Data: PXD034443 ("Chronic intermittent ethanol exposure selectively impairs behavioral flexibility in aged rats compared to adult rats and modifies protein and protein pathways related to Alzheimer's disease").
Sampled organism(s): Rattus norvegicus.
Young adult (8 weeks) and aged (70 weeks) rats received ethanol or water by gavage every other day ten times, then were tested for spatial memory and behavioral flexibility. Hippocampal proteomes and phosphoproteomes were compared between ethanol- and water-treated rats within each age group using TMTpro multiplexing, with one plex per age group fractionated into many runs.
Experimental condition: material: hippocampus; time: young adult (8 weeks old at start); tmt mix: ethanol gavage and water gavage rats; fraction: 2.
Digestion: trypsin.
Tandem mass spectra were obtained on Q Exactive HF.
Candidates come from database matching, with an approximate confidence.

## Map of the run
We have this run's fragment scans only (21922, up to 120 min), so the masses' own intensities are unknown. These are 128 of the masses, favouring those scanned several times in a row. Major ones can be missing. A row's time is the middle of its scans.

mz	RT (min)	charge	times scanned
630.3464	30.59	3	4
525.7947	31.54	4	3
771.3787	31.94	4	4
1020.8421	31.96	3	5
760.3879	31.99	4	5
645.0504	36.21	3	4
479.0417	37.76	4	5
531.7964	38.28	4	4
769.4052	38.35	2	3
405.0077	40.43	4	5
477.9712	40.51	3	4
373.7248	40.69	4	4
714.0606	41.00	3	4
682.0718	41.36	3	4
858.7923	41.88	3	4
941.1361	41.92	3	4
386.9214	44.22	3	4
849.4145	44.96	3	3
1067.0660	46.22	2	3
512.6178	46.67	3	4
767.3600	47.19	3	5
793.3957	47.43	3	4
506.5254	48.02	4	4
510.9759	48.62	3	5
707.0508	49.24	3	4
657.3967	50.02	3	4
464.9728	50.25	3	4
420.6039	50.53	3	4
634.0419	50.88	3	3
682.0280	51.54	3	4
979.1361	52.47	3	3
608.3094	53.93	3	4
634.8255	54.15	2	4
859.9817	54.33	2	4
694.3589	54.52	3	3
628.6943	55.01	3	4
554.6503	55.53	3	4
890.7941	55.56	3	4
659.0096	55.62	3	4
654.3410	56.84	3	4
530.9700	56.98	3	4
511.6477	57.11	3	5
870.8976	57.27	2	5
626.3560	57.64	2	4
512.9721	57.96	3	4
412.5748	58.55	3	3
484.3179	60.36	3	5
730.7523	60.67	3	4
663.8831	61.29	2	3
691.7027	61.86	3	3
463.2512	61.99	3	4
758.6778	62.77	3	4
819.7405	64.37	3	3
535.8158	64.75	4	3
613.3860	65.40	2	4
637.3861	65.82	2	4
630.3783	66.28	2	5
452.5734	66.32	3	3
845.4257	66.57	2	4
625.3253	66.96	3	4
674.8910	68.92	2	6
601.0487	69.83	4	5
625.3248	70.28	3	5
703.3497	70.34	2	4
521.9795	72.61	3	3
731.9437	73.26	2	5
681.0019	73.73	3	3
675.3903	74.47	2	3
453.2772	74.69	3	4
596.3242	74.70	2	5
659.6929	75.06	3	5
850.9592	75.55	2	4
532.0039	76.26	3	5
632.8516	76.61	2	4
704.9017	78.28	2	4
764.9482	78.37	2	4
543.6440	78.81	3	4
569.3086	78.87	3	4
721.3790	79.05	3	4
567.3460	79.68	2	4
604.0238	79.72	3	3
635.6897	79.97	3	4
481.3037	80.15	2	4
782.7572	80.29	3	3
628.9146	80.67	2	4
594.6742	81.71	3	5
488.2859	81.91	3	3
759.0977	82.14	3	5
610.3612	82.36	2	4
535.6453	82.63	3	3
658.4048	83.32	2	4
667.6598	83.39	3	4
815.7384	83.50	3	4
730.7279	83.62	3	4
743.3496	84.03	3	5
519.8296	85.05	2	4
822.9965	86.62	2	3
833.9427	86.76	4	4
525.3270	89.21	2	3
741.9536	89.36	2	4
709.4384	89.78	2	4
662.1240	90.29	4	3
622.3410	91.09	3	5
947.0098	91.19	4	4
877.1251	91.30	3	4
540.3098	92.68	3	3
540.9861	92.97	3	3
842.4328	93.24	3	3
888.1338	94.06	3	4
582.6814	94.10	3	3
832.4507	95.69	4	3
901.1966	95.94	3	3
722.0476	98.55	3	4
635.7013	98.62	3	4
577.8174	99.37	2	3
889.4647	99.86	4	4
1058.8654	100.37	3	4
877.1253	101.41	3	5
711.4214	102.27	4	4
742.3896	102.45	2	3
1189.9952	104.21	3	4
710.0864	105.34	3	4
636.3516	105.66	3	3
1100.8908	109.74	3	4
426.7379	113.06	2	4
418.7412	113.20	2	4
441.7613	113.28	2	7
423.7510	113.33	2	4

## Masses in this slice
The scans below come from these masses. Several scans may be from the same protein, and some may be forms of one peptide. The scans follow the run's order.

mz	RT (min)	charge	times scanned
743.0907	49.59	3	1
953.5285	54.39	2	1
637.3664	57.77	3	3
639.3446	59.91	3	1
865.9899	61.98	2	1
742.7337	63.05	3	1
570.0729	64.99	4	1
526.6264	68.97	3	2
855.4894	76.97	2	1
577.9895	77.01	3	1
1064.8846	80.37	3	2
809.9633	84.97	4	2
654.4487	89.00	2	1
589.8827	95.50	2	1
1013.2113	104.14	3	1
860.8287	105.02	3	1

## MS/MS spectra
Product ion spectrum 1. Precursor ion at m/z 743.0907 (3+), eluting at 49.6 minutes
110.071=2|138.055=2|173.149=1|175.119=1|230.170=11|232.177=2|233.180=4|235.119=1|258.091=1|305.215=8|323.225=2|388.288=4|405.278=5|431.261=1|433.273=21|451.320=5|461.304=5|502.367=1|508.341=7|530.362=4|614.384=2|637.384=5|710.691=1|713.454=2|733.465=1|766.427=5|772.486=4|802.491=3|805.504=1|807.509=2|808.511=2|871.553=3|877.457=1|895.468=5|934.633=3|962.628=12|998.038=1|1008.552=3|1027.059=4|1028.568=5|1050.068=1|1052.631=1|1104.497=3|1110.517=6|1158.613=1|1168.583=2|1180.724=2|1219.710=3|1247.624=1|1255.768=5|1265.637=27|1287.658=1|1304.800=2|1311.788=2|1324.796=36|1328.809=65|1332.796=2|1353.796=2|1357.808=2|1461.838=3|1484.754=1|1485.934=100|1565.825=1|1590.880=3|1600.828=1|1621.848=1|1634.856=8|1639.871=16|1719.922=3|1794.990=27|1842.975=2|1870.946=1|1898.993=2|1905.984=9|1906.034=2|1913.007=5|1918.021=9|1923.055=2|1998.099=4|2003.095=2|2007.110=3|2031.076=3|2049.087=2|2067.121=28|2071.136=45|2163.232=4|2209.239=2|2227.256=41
Peak assignments: 451.320: y1 +K(tmtpro) | 508.341: y2 +G | 637.384: y3 +E | 766.427: y4 +E | 895.468: y5 +E | 1008.552: y6 +L | 1168.583: y7 +C(cam) | 1265.637: y8 +P | 1794.990: y10 +PK(tmtpro) | 433.273: b1 +(tmtpro)-Q | 962.628: b3 +PK(tmtpro) | 1219.710: b5 +PC(cam) | 1332.796: b6 +L | 1461.838: b7 +E | 1590.880: b8 +E | 1719.922: b9 +E | 877.457: y5-H2O | 1247.624: y8-H2O | 405.278: a1 | 934.633: a3 | 1304.800: a6 | 2227.256: prec | 305.215: whole tag
Candidates:
#1 (tmtpro)-QPK(tmtpro)PC(cam)LEEEGK(tmtpro) | very strong, 99%

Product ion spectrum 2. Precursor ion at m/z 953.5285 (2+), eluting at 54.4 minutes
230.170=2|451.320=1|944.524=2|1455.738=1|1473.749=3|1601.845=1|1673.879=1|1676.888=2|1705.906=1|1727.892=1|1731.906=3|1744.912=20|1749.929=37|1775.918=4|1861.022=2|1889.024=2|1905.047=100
Peak assignments: 451.320: y1 +K(tmtpro) | 1455.738: b12 | 944.524: prec-H2O²⁺
Candidates:
#1 (tmtpro)-GTGAAQLTVNSEK(tmtpro) and a sodium ion in place of a proton (+21.982 Da), position not fixed by the fragments | weak, 40%

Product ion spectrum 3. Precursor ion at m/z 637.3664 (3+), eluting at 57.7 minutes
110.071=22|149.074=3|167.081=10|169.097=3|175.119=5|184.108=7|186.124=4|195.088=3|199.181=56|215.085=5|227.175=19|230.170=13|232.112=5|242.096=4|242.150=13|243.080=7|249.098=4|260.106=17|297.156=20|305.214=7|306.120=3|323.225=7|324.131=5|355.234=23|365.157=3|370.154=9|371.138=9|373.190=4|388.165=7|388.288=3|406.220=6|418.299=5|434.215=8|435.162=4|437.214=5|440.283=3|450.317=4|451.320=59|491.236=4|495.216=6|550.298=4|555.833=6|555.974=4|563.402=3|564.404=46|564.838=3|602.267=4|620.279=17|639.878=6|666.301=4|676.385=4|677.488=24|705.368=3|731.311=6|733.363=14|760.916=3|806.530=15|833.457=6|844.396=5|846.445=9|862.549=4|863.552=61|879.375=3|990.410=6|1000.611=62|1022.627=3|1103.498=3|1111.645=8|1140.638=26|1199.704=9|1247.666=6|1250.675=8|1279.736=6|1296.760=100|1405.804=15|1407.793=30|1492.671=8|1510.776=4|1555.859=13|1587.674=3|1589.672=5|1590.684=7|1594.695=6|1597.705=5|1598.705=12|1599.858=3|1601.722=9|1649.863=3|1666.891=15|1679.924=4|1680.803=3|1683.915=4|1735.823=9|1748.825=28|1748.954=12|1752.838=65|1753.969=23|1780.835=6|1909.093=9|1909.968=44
Peak assignments: 451.320: y1 +K(tmtpro) | 564.404: y2 +I | 677.488: y3 +I | 806.530: y4 +E | 863.552: y5 +G | 1000.611: y6 +H | 564.838: y7²⁺ +Q | 1199.704: y8 +A | 1296.760: y9 +P | 1555.859: y11 +MQ | 1683.915: y12 +Q | 227.175: b2 +LL | 355.234: b3 +Q | 1111.645: y7-NH3 | 555.833: y7-H2O²⁺ | 1279.736: y9-NH3 | 639.878: y9-H2O²⁺ | 1407.793: y10-NH3 | 1666.891: y12-NH3 | 833.457: y12-H2O²⁺ | 199.181: a2 | 169.097: int PA | 195.088: int HG | 232.112: int QM-CO | 242.150: int LQ | 260.106: int QM | 297.156: int QPA | 306.120: int HGE-H2O | 324.131: int HGE | 373.190: int LQM | 388.165: int QMQ | 434.215: int PAQH | 437.214: int HGEI | 491.236: int PAQHG | 620.279: int PAQHGE | 110.071: imm H | 305.214: whole tag
Candidates:
#1 LLQMQPAQHGEIIK(tmtpro) | very strong, 99%

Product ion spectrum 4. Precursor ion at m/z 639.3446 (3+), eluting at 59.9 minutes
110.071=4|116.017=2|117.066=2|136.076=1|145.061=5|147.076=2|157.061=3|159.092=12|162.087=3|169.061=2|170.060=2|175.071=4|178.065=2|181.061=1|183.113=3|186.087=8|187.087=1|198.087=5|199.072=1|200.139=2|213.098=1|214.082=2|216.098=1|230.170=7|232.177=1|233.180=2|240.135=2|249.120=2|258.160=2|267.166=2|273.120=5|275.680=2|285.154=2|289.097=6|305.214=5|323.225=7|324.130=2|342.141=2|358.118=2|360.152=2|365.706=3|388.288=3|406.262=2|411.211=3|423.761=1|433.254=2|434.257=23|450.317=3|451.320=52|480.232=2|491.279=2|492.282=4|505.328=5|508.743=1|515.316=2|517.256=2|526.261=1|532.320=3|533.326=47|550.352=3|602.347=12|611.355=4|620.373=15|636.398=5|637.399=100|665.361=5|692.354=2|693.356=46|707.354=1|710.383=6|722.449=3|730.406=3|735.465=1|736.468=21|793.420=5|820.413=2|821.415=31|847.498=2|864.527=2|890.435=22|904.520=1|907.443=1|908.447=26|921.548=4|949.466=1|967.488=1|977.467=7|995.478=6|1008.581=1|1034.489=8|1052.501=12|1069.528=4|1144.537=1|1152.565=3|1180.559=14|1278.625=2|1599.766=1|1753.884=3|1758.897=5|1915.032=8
Peak assignments: 451.320: y1 +K(tmtpro) | 637.399: y2 +W | 736.468: y3 +V | 864.527: y4 +Q | 921.548: y5 +G | 1008.581: y6 +S | 692.354: y9²⁺ +C(cam)QS | 434.257: b1 +(tmtpro)-E | 533.326: b2 +V | 693.356: b3 +C(cam) | 821.415: b4 +Q | 908.447: b5 +S | 995.478: b6 +S | 1052.501: b7 +G | 1180.559: b8 +Q | 620.373: y2-NH3 | 847.498: y4-NH3 | 904.520: y5-NH3 | 515.316: b2-H2O | 890.435: b5-H2O | 977.467: b6-H2O | 1034.489: b7-H2O | 406.262: a1 | 505.328: a2 | 665.361: a3 | 793.420: a4 | 967.488: a6 | 1152.565: a8 | 117.066: int SG-CO | 145.061: int SG | 147.076: int SS-CO | 157.061: int SS-H2O | 175.071: int SS | 186.087: int GQ | 198.087: int QS-H2O | 216.098: int QS | 273.120: int SGQ | 285.154: int GQV | 289.097: int C(cam)Q | 360.152: int QSSG | 159.092: imm W | 305.214: whole tag
Candidates:
#1 (tmtpro)-EVC(cam)QSSGQVWK(tmtpro) | very strong, 99%

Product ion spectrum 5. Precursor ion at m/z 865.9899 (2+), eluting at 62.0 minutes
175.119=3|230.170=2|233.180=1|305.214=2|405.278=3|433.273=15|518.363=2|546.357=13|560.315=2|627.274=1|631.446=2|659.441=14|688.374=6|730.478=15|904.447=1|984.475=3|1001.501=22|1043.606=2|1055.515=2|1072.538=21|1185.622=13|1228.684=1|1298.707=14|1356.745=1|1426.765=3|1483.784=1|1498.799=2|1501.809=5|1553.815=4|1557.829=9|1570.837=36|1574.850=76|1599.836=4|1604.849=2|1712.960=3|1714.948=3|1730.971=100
Peak assignments: 175.119: y1 +R | 560.315: y6 | 688.374: y7 +Q | 904.447: y9 +SE | 1001.501: y10 +P | 1072.538: y11 +A | 1185.622: y12 +I | 1298.707: y13 +L | 433.273: b1 +(tmtpro)-Q | 546.357: b2 +L | 659.441: b3 +I | 730.478: b4 +A | 1043.606: b7 +PSE | 1228.684: b9 +QG | 1356.745: b11 +GA | 984.475: y10-NH3 | 1055.515: y11-NH3 | 405.278: a1 | 518.363: a2 | 631.446: a3 | 1730.971: prec | 305.214: whole tag
Candidates:
#1 (tmtpro)-QLIAPSEQGGALSR | very strong, 99%

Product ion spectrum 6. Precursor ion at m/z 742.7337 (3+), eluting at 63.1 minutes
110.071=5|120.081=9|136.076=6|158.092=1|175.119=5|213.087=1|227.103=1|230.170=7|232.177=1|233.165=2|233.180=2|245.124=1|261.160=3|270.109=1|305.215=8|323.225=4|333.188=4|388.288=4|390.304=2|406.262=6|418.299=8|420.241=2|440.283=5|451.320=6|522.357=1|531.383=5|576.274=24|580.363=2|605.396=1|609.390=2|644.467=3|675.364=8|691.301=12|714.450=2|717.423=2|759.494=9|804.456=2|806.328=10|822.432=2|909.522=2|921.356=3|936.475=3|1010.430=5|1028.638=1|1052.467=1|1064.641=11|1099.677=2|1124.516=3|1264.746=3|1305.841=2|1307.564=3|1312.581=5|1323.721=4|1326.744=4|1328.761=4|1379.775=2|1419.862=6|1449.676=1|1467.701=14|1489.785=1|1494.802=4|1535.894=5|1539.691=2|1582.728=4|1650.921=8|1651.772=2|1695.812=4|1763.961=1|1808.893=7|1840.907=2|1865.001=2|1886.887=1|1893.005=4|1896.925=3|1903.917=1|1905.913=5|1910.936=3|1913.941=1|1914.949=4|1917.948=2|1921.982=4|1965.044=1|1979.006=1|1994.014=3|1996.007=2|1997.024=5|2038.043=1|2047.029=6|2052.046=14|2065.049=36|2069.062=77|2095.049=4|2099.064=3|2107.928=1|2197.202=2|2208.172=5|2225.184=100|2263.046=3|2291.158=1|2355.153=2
Peak assignments: 175.119: y1 +R | 333.188: y3 +AS | 576.274: y6 +GGE | 691.301: y7 +N(deam) | 806.328: y8 +D | 921.356: y9 +D | 1467.701: y11 +NK(tmtpro) | 1582.728: y12 +D | 1695.812: y13 +L | 1808.893: y14 +L | 418.299: b1 +(tmtpro)-L | 531.383: b2 +L | 644.467: b3 +L | 759.494: b4 +D | 1305.841: b6 +NK(tmtpro) | 1535.894: b8 +DD | 1650.921: b9 +N(deam) | 1965.044: b13 | 158.092: y1-NH3 | 245.124: y2-NH3 | 390.304: a1 | 305.215: whole tag
Candidates:
#1 (tmtpro)-LLLDNK(tmtpro)DDN(deam)GGEASR | very strong, 99%

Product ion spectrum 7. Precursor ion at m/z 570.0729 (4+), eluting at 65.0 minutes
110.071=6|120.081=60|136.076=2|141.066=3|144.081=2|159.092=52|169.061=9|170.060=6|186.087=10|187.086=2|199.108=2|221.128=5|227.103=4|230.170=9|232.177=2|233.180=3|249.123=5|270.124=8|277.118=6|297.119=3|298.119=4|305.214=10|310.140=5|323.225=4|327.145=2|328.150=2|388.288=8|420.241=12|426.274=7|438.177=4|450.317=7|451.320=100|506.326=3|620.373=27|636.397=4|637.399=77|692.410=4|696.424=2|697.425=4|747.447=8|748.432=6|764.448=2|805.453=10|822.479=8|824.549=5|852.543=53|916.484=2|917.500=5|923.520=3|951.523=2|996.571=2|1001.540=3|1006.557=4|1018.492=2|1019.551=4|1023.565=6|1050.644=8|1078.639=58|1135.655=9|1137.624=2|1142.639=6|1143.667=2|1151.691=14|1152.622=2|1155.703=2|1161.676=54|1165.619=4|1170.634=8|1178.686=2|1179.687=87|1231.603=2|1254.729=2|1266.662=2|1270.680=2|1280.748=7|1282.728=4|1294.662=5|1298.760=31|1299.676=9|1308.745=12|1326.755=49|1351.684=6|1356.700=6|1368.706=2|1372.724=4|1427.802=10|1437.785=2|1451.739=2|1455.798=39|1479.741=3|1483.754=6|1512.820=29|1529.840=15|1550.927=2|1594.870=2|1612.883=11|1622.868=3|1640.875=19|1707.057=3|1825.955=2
Peak assignments: 451.320: y1 +K(tmtpro) | 637.399: y2 +W | 822.479: y4 +GQ | 951.523: y5 +E | 420.241: b1 +(tmtpro)-D | 852.543: b2 +K(tmtpro) | 1078.639: b4 +PE | 1179.687: b5 +T | 1326.755: b6 +F | 1455.798: b7 +E | 1512.820: b8 +G | 1640.875: b9 +Q | 620.373: y2-NH3 | 747.447: y3-H2O | 748.432: y3-NH3 | 805.453: y4-NH3 | 1161.676: b5-H2O | 1308.745: b6-H2O | 1437.785: b7-H2O | 1622.868: b9-H2O | 824.549: a2 | 1050.644: a4 | 1151.691: a5 | 1298.760: a6 | 1427.802: a7 | 1612.883: a9 | 186.087: int GQ | 199.108: int PE-CO | 221.128: int TF-CO | 227.103: int PE | 249.123: int TF | 277.118: int FE | 310.140: int PET-H2O | 328.150: int PET | 120.081: imm F | 159.092: imm W | 305.214: whole tag
Candidates:
#1 (tmtpro)-DK(tmtpro)PETFEGQWK(tmtpro) | very strong, 99%

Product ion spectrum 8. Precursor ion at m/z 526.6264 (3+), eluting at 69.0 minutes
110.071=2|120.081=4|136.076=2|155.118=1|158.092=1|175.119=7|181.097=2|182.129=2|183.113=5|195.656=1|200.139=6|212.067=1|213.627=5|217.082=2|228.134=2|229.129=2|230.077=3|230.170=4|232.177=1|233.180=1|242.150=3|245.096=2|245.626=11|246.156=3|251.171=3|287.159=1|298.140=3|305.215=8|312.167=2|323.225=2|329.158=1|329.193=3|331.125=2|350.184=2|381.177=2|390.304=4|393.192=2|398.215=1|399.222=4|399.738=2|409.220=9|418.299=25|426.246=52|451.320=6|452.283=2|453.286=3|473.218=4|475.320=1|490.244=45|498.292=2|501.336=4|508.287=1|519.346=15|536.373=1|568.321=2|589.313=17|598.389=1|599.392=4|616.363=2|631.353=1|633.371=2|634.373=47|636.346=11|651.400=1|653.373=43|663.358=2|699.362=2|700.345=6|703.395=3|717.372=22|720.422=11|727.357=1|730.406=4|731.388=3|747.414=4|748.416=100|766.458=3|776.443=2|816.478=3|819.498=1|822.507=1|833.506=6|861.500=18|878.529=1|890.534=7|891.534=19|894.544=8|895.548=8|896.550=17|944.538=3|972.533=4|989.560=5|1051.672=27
Peak assignments: 175.119: y1 +R | 246.156: y2 +A | 393.192: y3 +M(ox) | 490.244: y4 +P | 245.626: y4²⁺ | 589.313: y5 +V | 717.372: y6 +Q | 418.299: b1 +(tmtpro)-L | 519.346: b2 +T | 634.373: b3 +D | 748.416: b4 +N | 861.500: b5 +I | 989.560: b6 +Q | 158.092: y1-NH3 | 229.129: y2-NH3 | 329.193: y3-CH4SO | 426.246: y4-CH4SO | 473.218: y4-NH3 | 213.627: y4-CH4SO²⁺ | 653.373: y6-CH4SO | 700.345: y6-NH3 | 766.458: y7-CH4SO | 501.336: b2-H2O | 616.363: b3-H2O | 730.406: b4-H2O | 731.388: b4-NH3 | 972.533: b6-NH3 | 390.304: a1 | 720.422: a4 | 833.506: a5 | 200.139: int NI-CO | 217.082: int TD | 228.134: int NI | 230.077: int DN | 242.150: int IQ | 245.096: int PM(ox) | 331.125: int TDN | 305.215: whole tag
Candidates:
#1 (tmtpro)-LTDNIQVPM(ox)AR | very strong, 99%

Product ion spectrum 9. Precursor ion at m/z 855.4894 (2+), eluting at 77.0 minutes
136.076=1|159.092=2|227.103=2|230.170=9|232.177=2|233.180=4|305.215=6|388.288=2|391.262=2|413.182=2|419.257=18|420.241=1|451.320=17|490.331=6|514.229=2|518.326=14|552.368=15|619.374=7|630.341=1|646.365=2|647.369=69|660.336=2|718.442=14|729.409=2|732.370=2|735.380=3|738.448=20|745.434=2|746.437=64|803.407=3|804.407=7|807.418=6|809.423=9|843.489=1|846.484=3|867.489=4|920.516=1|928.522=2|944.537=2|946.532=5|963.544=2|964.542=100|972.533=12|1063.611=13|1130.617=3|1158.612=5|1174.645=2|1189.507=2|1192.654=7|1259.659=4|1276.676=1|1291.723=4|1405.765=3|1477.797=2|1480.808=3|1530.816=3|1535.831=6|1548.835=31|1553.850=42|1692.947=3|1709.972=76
Peak assignments: 451.320: y1 +K(tmtpro) | 552.368: y2 +T | 738.448: y3 +W | 867.489: y4 +E | 964.542: y5 +P | 1063.611: y6 +V | 1192.654: y7 +E | 1291.723: y8 +V | 646.365: y8²⁺ | 419.257: b1 +(tmtpro)-N | 518.326: b2 +V | 647.369: b3 +E | 746.437: b4 +V | 843.489: b5 +P | 972.533: b6 +E | 1158.612: b7 +W | 1259.659: b8 +T | 946.532: y5-H2O | 1174.645: y7-H2O | 630.341: b3-NH3 | 729.409: b4-NH3 | 391.262: a1 | 490.331: a2 | 619.374: a3 | 718.442: a4 | 944.537: a6 | 1130.617: a7 | 846.484: prec-H2O²⁺ | 1709.972: prec | 227.103: int PE | 413.182: int PEW | 514.229: int PEWT | 159.092: imm W | 305.215: whole tag
Candidates:
#1 (tmtpro)-NVEVPEWTK(tmtpro) | very strong, 99%

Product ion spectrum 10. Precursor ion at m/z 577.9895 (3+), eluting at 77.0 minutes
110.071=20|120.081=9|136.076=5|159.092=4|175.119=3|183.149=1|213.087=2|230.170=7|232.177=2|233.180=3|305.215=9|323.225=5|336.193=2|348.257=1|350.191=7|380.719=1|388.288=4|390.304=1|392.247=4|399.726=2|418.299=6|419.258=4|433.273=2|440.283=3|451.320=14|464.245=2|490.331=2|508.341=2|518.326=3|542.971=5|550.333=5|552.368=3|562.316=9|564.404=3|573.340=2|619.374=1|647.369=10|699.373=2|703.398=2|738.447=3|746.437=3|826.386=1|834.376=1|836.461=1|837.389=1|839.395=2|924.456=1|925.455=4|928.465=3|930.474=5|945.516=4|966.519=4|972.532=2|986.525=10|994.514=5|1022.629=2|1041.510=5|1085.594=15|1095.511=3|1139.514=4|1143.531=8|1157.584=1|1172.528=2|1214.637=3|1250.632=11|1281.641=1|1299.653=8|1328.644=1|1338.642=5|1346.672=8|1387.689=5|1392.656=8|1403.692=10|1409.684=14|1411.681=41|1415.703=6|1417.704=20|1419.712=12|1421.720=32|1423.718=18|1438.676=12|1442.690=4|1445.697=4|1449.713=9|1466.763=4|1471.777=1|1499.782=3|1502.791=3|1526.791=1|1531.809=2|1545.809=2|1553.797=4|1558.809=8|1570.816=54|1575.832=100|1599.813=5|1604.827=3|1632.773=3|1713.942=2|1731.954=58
Peak assignments: 451.320: y1 +K(tmtpro) | 552.368: y2 +T | 738.447: y3 +W | 986.525: y5 +PE(na) | 1085.594: y6 +V | 1214.637: y7 +E | 419.258: b1 +(tmtpro)-N | 518.326: b2 +V | 647.369: b3 +E | 746.437: b4 +V | 994.514: b6 +PE(na) | 1281.641: b8 +WT | 490.331: a2 | 619.374: a3 | 966.519: a6 | 1731.954: prec | 159.092: imm W | 305.215: whole tag
Candidates:
#1 (tmtpro)-NVEVPEWTK(tmtpro) + a sodium ion in place of a proton (+21.982 Da) (site open) | weak, 40%

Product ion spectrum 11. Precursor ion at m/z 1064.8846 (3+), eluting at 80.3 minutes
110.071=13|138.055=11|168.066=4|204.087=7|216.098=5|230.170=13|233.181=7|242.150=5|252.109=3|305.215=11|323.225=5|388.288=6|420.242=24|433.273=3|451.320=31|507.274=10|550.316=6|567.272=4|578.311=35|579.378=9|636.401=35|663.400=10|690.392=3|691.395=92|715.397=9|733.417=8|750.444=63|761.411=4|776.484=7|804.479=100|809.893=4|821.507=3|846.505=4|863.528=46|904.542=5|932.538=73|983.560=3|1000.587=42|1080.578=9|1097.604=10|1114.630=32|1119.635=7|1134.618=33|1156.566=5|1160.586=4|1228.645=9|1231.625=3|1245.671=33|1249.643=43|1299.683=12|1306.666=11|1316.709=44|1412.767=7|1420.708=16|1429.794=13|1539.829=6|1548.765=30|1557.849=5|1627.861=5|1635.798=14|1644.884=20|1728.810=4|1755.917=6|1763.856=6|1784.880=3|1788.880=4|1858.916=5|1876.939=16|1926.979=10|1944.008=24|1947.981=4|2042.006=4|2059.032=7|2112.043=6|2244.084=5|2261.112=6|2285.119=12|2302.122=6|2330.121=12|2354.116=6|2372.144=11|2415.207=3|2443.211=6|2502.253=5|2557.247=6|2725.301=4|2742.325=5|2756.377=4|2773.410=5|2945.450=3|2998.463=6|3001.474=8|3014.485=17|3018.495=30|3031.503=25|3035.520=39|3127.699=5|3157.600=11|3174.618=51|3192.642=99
Peak assignments: 451.320: y1 +K(tmtpro) | 579.378: y2 +Q | 636.401: y3 +G | 750.444: y4 +N | 863.528: y5 +L | 1000.587: y6 +H | 1114.630: y7 +N | 1245.671: y8 +M | 1316.709: y9 +A | 1429.794: y10 +L | 715.397: y10²⁺ | 1557.849: y11 +Q | 1644.884: y12 +S | 1944.008: y15 +GNQ | 2059.032: y16 +D | 2261.112: y18 +MA | 2502.253: y20 +IQ | 2773.410: y23 +SAL | 420.242: b1 +(tmtpro)-D | 507.274: b2 +S | 578.311: b3 +A | 691.395: b4 +L | 804.479: b5 +I | 932.538: b6 +Q | 1134.618: b8 +MA | 1249.643: b9 +D | 1306.666: b10 +G | 1420.708: b11 +N | 1548.765: b12 +Q | 1635.798: b13 +S | 1763.856: b14 +Q | 1876.939: b15 +L | 1947.981: b16 +A | 2330.121: b19 +MNH | 2443.211: b20 +L | 2557.247: b21 +N | 2742.325: b23 +GQ | 733.417: y4-NH3 | 846.505: y5-NH3 | 983.560: y6-NH3 | 1097.604: y7-NH3 | 1228.645: y8-NH3 | 1299.683: y9-NH3 | 1412.767: y10-NH3 | 1627.861: y12-NH3 | 1755.917: y13-NH3 | 1926.979: y15-NH3 | 2042.006: y16-NH3 | 2112.043: y17-H2O | 2244.084: y18-NH3 | 2372.144: y19-NH3 | 2756.377: y23-NH3 | 1231.625: b9-H2O | 1858.916: b15-H2O | 1156.566: b19-H2O²⁺ | 2725.301: b23-NH3 | 550.316: a3 | 663.400: a4 | 776.484: a5 | 904.542: a6 | 2302.122: a19 | 2415.207: a20 | 3192.642: prec | 216.098: int QS | 242.150: int IQ | 252.109: int NH | 110.071: imm H | 305.215: whole tag
Candidates:
#1 (tmtpro)-DSALIQMADGNQSQLAMNHLNGQK(tmtpro) | very strong, 99%

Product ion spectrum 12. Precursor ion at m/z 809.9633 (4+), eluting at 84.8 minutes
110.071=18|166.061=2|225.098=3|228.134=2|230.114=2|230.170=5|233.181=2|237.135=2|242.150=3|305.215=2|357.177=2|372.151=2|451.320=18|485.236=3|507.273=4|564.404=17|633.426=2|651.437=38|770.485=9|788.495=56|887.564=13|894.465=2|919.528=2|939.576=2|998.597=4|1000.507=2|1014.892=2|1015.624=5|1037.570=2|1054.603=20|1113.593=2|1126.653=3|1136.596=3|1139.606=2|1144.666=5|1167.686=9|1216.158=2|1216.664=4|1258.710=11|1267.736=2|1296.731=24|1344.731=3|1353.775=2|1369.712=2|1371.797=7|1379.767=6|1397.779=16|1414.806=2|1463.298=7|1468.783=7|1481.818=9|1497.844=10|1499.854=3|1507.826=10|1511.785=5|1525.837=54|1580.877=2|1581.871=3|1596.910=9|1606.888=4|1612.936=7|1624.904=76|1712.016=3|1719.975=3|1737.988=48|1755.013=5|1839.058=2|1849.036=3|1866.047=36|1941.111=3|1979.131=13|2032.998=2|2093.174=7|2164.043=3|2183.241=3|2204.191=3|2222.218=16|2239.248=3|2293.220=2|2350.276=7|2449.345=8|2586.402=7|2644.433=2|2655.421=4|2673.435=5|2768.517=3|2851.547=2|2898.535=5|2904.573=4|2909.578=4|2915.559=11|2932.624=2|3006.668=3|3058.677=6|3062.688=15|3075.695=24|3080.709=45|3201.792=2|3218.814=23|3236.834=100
Peak assignments: 451.320: y1 +K(tmtpro) | 564.404: y2 +L | 651.437: y3 +S | 788.495: y4 +H | 887.564: y5 +V | 1015.624: y6 +Q | 1144.666: y7 +E | 1258.710: y8 +N | 1371.797: y9 +L | 1499.854: y10 +Q | 1612.936: y11 +I | 1712.016: y12 +V | 1941.111: y14 +TQ | 2183.241: y16 +LE | 507.273: b2 +(tmtpro)-SD | 939.576: b3 +K(tmtpro) | 1054.603: b4 +D | 1167.686: b5 +L | 1296.731: b6 +E | 1397.779: b7 +T | 1525.837: b8 +Q | 1624.904: b9 +V | 1737.988: b10 +I | 1866.047: b11 +Q | 1979.131: b12 +L | 2093.174: b13 +N | 2222.218: b14 +E | 2350.276: b15 +Q | 2449.345: b16 +V | 2586.402: b17 +H | 2673.435: b18 +S | 633.426: y3-H2O | 770.485: y4-H2O | 998.597: y6-NH3 | 1126.653: y7-H2O | 1353.775: y9-H2O | 1037.570: b4-NH3 | 1379.767: b7-H2O | 1507.826: b8-H2O | 1606.888: b9-H2O | 1719.975: b10-H2O | 1849.036: b11-NH3 | 2204.191: b14-H2O | 1216.664: b16-NH3²⁺ | 2655.421: b18-H2O | 2768.517: b19-H2O | 1497.844: a8 | 1596.910: a9 | 3236.834: prec | 225.098: int HS | 228.134: int QV | 230.114: int TQ | 237.135: int VH | 242.150: int IQ | 357.177: int LNE | 372.151: int NEQ | 485.236: int QLNE | 110.071: imm H | 305.215: whole tag
Candidates:
#1 (tmtpro)-SDK(tmtpro)DLETQVIQLNEQVHSLK(tmtpro) | very strong, 99%

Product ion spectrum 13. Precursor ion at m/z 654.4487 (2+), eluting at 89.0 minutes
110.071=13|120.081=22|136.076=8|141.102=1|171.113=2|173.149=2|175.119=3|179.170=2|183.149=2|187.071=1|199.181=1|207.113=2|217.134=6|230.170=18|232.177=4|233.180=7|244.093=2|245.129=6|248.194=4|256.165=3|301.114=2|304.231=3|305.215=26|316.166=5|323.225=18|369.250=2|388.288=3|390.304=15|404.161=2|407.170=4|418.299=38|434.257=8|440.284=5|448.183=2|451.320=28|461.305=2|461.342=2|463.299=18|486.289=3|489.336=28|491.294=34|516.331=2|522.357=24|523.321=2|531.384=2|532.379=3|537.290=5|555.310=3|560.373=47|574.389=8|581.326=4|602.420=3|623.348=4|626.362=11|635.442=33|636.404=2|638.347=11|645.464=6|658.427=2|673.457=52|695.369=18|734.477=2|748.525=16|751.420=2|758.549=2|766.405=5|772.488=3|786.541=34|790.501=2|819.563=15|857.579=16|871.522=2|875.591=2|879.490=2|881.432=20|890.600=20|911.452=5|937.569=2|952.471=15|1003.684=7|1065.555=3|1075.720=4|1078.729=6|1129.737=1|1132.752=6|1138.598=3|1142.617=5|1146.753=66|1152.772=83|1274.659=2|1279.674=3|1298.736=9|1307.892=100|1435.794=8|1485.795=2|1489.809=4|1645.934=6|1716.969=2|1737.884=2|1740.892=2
Peak assignments: 451.320: y1 +K(tmtpro) | 522.357: y2 +A | 635.442: y3 +L | 748.525: y4 +I | 819.563: y5 +A | 890.600: y6 +A | 418.299: b1 +(tmtpro)-L | 489.336: b2 +A | 560.373: b3 +A | 673.457: b4 +I | 786.541: b5 +L | 857.579: b6 +A | 390.304: a1 | 461.342: a2 | 532.379: a3 | 645.464: a4 | 758.549: a5 | 1307.892: prec | 256.165: int AAI | 369.250: int AAIL | 305.215: whole tag
Candidates:
#1 (tmtpro)-LAAILAK(tmtpro) | very strong, 98%
Probably co-isolated: (tmtpro)-ILATSFIC(cam)TLPAGHR (3+, m/z 654.37): 175.119: y1 | 531.384: b2 | 537.290: y5 | 602.420: b3 | 751.420: y7 | 790.501: b5 | 911.452: y8 | 937.569: b6

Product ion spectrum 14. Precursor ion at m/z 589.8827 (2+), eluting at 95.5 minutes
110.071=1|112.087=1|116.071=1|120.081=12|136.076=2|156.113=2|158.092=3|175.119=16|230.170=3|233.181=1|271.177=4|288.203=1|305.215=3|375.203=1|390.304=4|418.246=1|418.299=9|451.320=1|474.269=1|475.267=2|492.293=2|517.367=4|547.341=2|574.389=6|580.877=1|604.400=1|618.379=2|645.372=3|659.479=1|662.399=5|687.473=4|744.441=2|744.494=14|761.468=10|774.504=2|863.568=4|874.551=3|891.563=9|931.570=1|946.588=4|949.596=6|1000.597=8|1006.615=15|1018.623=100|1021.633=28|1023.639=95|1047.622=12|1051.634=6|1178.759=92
Peak assignments: 175.119: y1 +R | 288.203: y2 +L | 492.293: y4 +GF | 662.399: y6 +GL | 761.468: y7 +V | 418.299: b1 +(tmtpro)-I | 517.367: b2 +V | 574.389: b3 +G | 687.473: b4 +L | 744.494: b5 +G | 891.563: b6 +F | 158.092: y1-NH3 | 271.177: y2-NH3 | 418.246: y3-NH3 | 475.267: y4-NH3 | 645.372: y6-NH3 | 744.441: y7-NH3 | 390.304: a1 | 659.479: a4 | 863.568: a6 | 580.877: prec-H2O²⁺ | 1178.759: prec | 375.203: int GLGF | 112.087: imm R-NH3 | 120.081: imm F | 305.215: whole tag
Candidates:
#1 (tmtpro)-IVGLGFLR | very strong, 99%

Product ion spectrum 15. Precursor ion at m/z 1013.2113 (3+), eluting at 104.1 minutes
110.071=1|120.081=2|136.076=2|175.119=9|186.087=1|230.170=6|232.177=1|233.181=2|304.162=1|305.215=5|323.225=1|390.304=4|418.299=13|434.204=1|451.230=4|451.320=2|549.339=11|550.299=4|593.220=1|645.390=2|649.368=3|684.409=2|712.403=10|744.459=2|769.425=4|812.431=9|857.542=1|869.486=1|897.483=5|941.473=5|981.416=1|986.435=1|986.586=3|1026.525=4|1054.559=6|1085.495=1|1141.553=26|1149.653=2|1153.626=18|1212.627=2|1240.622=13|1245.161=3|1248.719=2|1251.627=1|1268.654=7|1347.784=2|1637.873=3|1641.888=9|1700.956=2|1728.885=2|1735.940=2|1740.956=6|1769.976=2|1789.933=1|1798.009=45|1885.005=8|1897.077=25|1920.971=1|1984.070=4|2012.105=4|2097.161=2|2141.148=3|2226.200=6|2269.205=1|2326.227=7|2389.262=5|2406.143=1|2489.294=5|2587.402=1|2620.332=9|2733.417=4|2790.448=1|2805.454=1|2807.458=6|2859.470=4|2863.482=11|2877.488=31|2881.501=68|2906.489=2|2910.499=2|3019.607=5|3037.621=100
Peak assignments: 175.119: y1 +R | 304.162: y2 +E | 451.230: y3 +F | 550.299: y4 +V | 649.368: y5 +V | 812.431: y6 +Y | 941.473: y7 +E | 1054.559: y8 +L | 1153.626: y9 +V | 1268.654: y10 +D | 1700.956: y11 +K(tmtpro) | 1798.009: y12 +P | 1897.077: y13 +V | 2012.105: y14 +D | 2141.148: y15 +E | 2269.205: y16 +Q | 2326.227: y17 +G | 2489.294: y18 +Y | 2620.332: y19 +M | 418.299: b1 +(tmtpro)-L | 549.339: b2 +M | 712.403: b3 +Y | 769.425: b4 +G | 897.483: b5 +Q | 1026.525: b6 +E | 1141.553: b7 +D | 1240.622: b8 +V | 1769.976: b10 +PK(tmtpro) | 1885.005: b11 +D | 1984.070: b12 +V | 2097.161: b13 +L | 2226.200: b14 +E | 2389.262: b15 +Y | 2587.402: b17 +VV | 434.204: y3-NH3 | 1251.627: y10-NH3 | 390.304: a1 | 684.409: a3 | 869.486: a5 | 1212.627: a8 | 3037.621: prec | 186.087: int GQ | 645.390: int PK(tmtpro)D | 744.459: int DVPK(tmtpro) | 857.542: int PK(tmtpro)DVL | 986.586: int PK(tmtpro)DVLE | 120.081: imm F | 136.076: imm Y | 305.215: whole tag
Candidates:
#1 (tmtpro)-LMYGQEDVPK(tmtpro)DVLEYVVFER | very strong, 99%

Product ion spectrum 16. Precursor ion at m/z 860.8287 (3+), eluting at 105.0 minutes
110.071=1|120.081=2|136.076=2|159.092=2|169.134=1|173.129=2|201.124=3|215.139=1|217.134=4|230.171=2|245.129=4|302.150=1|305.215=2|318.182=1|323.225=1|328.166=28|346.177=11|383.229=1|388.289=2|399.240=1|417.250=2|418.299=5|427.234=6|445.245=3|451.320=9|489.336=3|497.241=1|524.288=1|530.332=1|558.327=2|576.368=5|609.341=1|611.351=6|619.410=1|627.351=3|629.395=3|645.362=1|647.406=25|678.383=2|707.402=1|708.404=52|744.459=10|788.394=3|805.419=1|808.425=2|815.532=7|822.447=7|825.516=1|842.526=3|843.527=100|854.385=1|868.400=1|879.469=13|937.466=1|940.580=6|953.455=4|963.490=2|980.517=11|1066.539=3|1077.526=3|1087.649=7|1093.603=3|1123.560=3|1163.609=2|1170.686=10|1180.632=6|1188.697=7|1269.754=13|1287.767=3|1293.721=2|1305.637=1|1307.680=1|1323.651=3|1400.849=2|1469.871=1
Peak assignments: 451.320: y1 +K(tmtpro) | 611.351: y2 +C(cam) | 708.404: y3 +P | 822.447: y4 +N | 879.469: y5 +G | 980.517: y6 +T | 1093.603: y7 +L | 1180.632: y8 +S | 1293.721: y9 +L | 418.299: b1 +(tmtpro)-L | 489.336: b2 +A | 576.368: b3 +S | 647.406: b4 +A | 744.459: b5 +P | 843.527: b6 +V | 940.580: b7 +P | 1087.649: b8 +F | 1188.697: b9 +T | 1287.767: b10 +V | 1400.849: b11 +L | 805.419: y4-NH3 | 963.490: y6-NH3 | 1163.609: y8-NH3 | 629.395: b4-H2O | 825.516: b6-H2O | 1170.686: b9-H2O | 1269.754: b10-H2O | 1469.871: b12-H2O | 619.410: a4 | 815.532: a6 | 173.129: int TV-CO | 201.124: int TV | 215.139: int LT | 217.134: int PF-CO | 245.129: int PF | 328.166: int PFT-H2O | 346.177: int PFT | 445.245: int VPFT | 558.327: int PFTVL | 645.362: int PFTVLS | 120.081: imm F | 305.215: whole tag
Candidates:
#1 (tmtpro)-LASAPVPFTVLSLTGNPC(cam)K(tmtpro) | very strong, 99%

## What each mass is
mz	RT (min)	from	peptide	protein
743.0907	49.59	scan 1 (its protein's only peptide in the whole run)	(tmtpro)-QPK(tmtpro)PC(cam)LEEEGK(tmtpro)	Ddn (rests on one peptide)
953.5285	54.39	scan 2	(tmtpro)-GTGAAQLTVNSEK(tmtpro) plus a sodium ion in place of a proton (+21.982 Da), site not determined (only a guess)	Ap3b2, if the peptide is right
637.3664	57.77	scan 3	LLQMQPAQHGEIIK(tmtpro)	Ap3b2
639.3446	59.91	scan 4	(tmtpro)-EVC(cam)QSSGQVWK(tmtpro)	Fbxo21
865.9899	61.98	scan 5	(tmtpro)-QLIAPSEQGGALSR	Ap3b2
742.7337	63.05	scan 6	(tmtpro)-LLLDNK(tmtpro)DDN(deam)GGEASR	Rnf123
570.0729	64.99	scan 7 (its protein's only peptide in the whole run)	(tmtpro)-DK(tmtpro)PETFEGQWK(tmtpro)	Msmo1 (rests on one peptide)
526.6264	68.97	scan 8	(tmtpro)-LTDNIQVPM(ox)AR	Ap3b2
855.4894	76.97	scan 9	(tmtpro)-NVEVPEWTK(tmtpro)	Ap3b2
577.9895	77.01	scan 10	(tmtpro)-NVEVPEWTK(tmtpro) with a sodium ion in place of a proton (+21.982 Da) (unlocalised) (only a guess)	Ap3b2, if the peptide is right
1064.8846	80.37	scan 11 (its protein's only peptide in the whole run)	(tmtpro)-DSALIQMADGNQSQLAMNHLNGQK(tmtpro)	Ptbp2 (rests on one peptide)
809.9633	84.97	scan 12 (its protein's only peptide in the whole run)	(tmtpro)-SDK(tmtpro)DLETQVIQLNEQVHSLK(tmtpro)	Mapre2 (rests on one peptide)
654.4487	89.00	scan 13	(tmtpro)-LAAILAK(tmtpro)	Rnf123
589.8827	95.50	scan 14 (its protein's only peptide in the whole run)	(tmtpro)-IVGLGFLR	Gpr155 (rests on one peptide)
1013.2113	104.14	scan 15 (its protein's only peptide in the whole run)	(tmtpro)-LMYGQEDVPK(tmtpro)DVLEYVVFER	Mrpl45 (rests on one peptide)
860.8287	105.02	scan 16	(tmtpro)-LASAPVPFTVLSLTGNPC(cam)K(tmtpro)	Ubr4

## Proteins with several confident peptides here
- Scans 3, 5, 8 and 9: 4 peptides of AP-3 complex subunit beta (Ap3b2, A0ABK0LE23). These scans cover residues 516-529, 534-544, 627-640 and 698-706 of its 1125 residues. Scans 2 and 10 may belong here too.
- Scans 6 and 13: 2 peptides of E3 ubiquitin-protein ligase RNF123 (Rnf123, D3ZXK7). These scans cover residues 508-522 and 904-910 of its 1318 residues.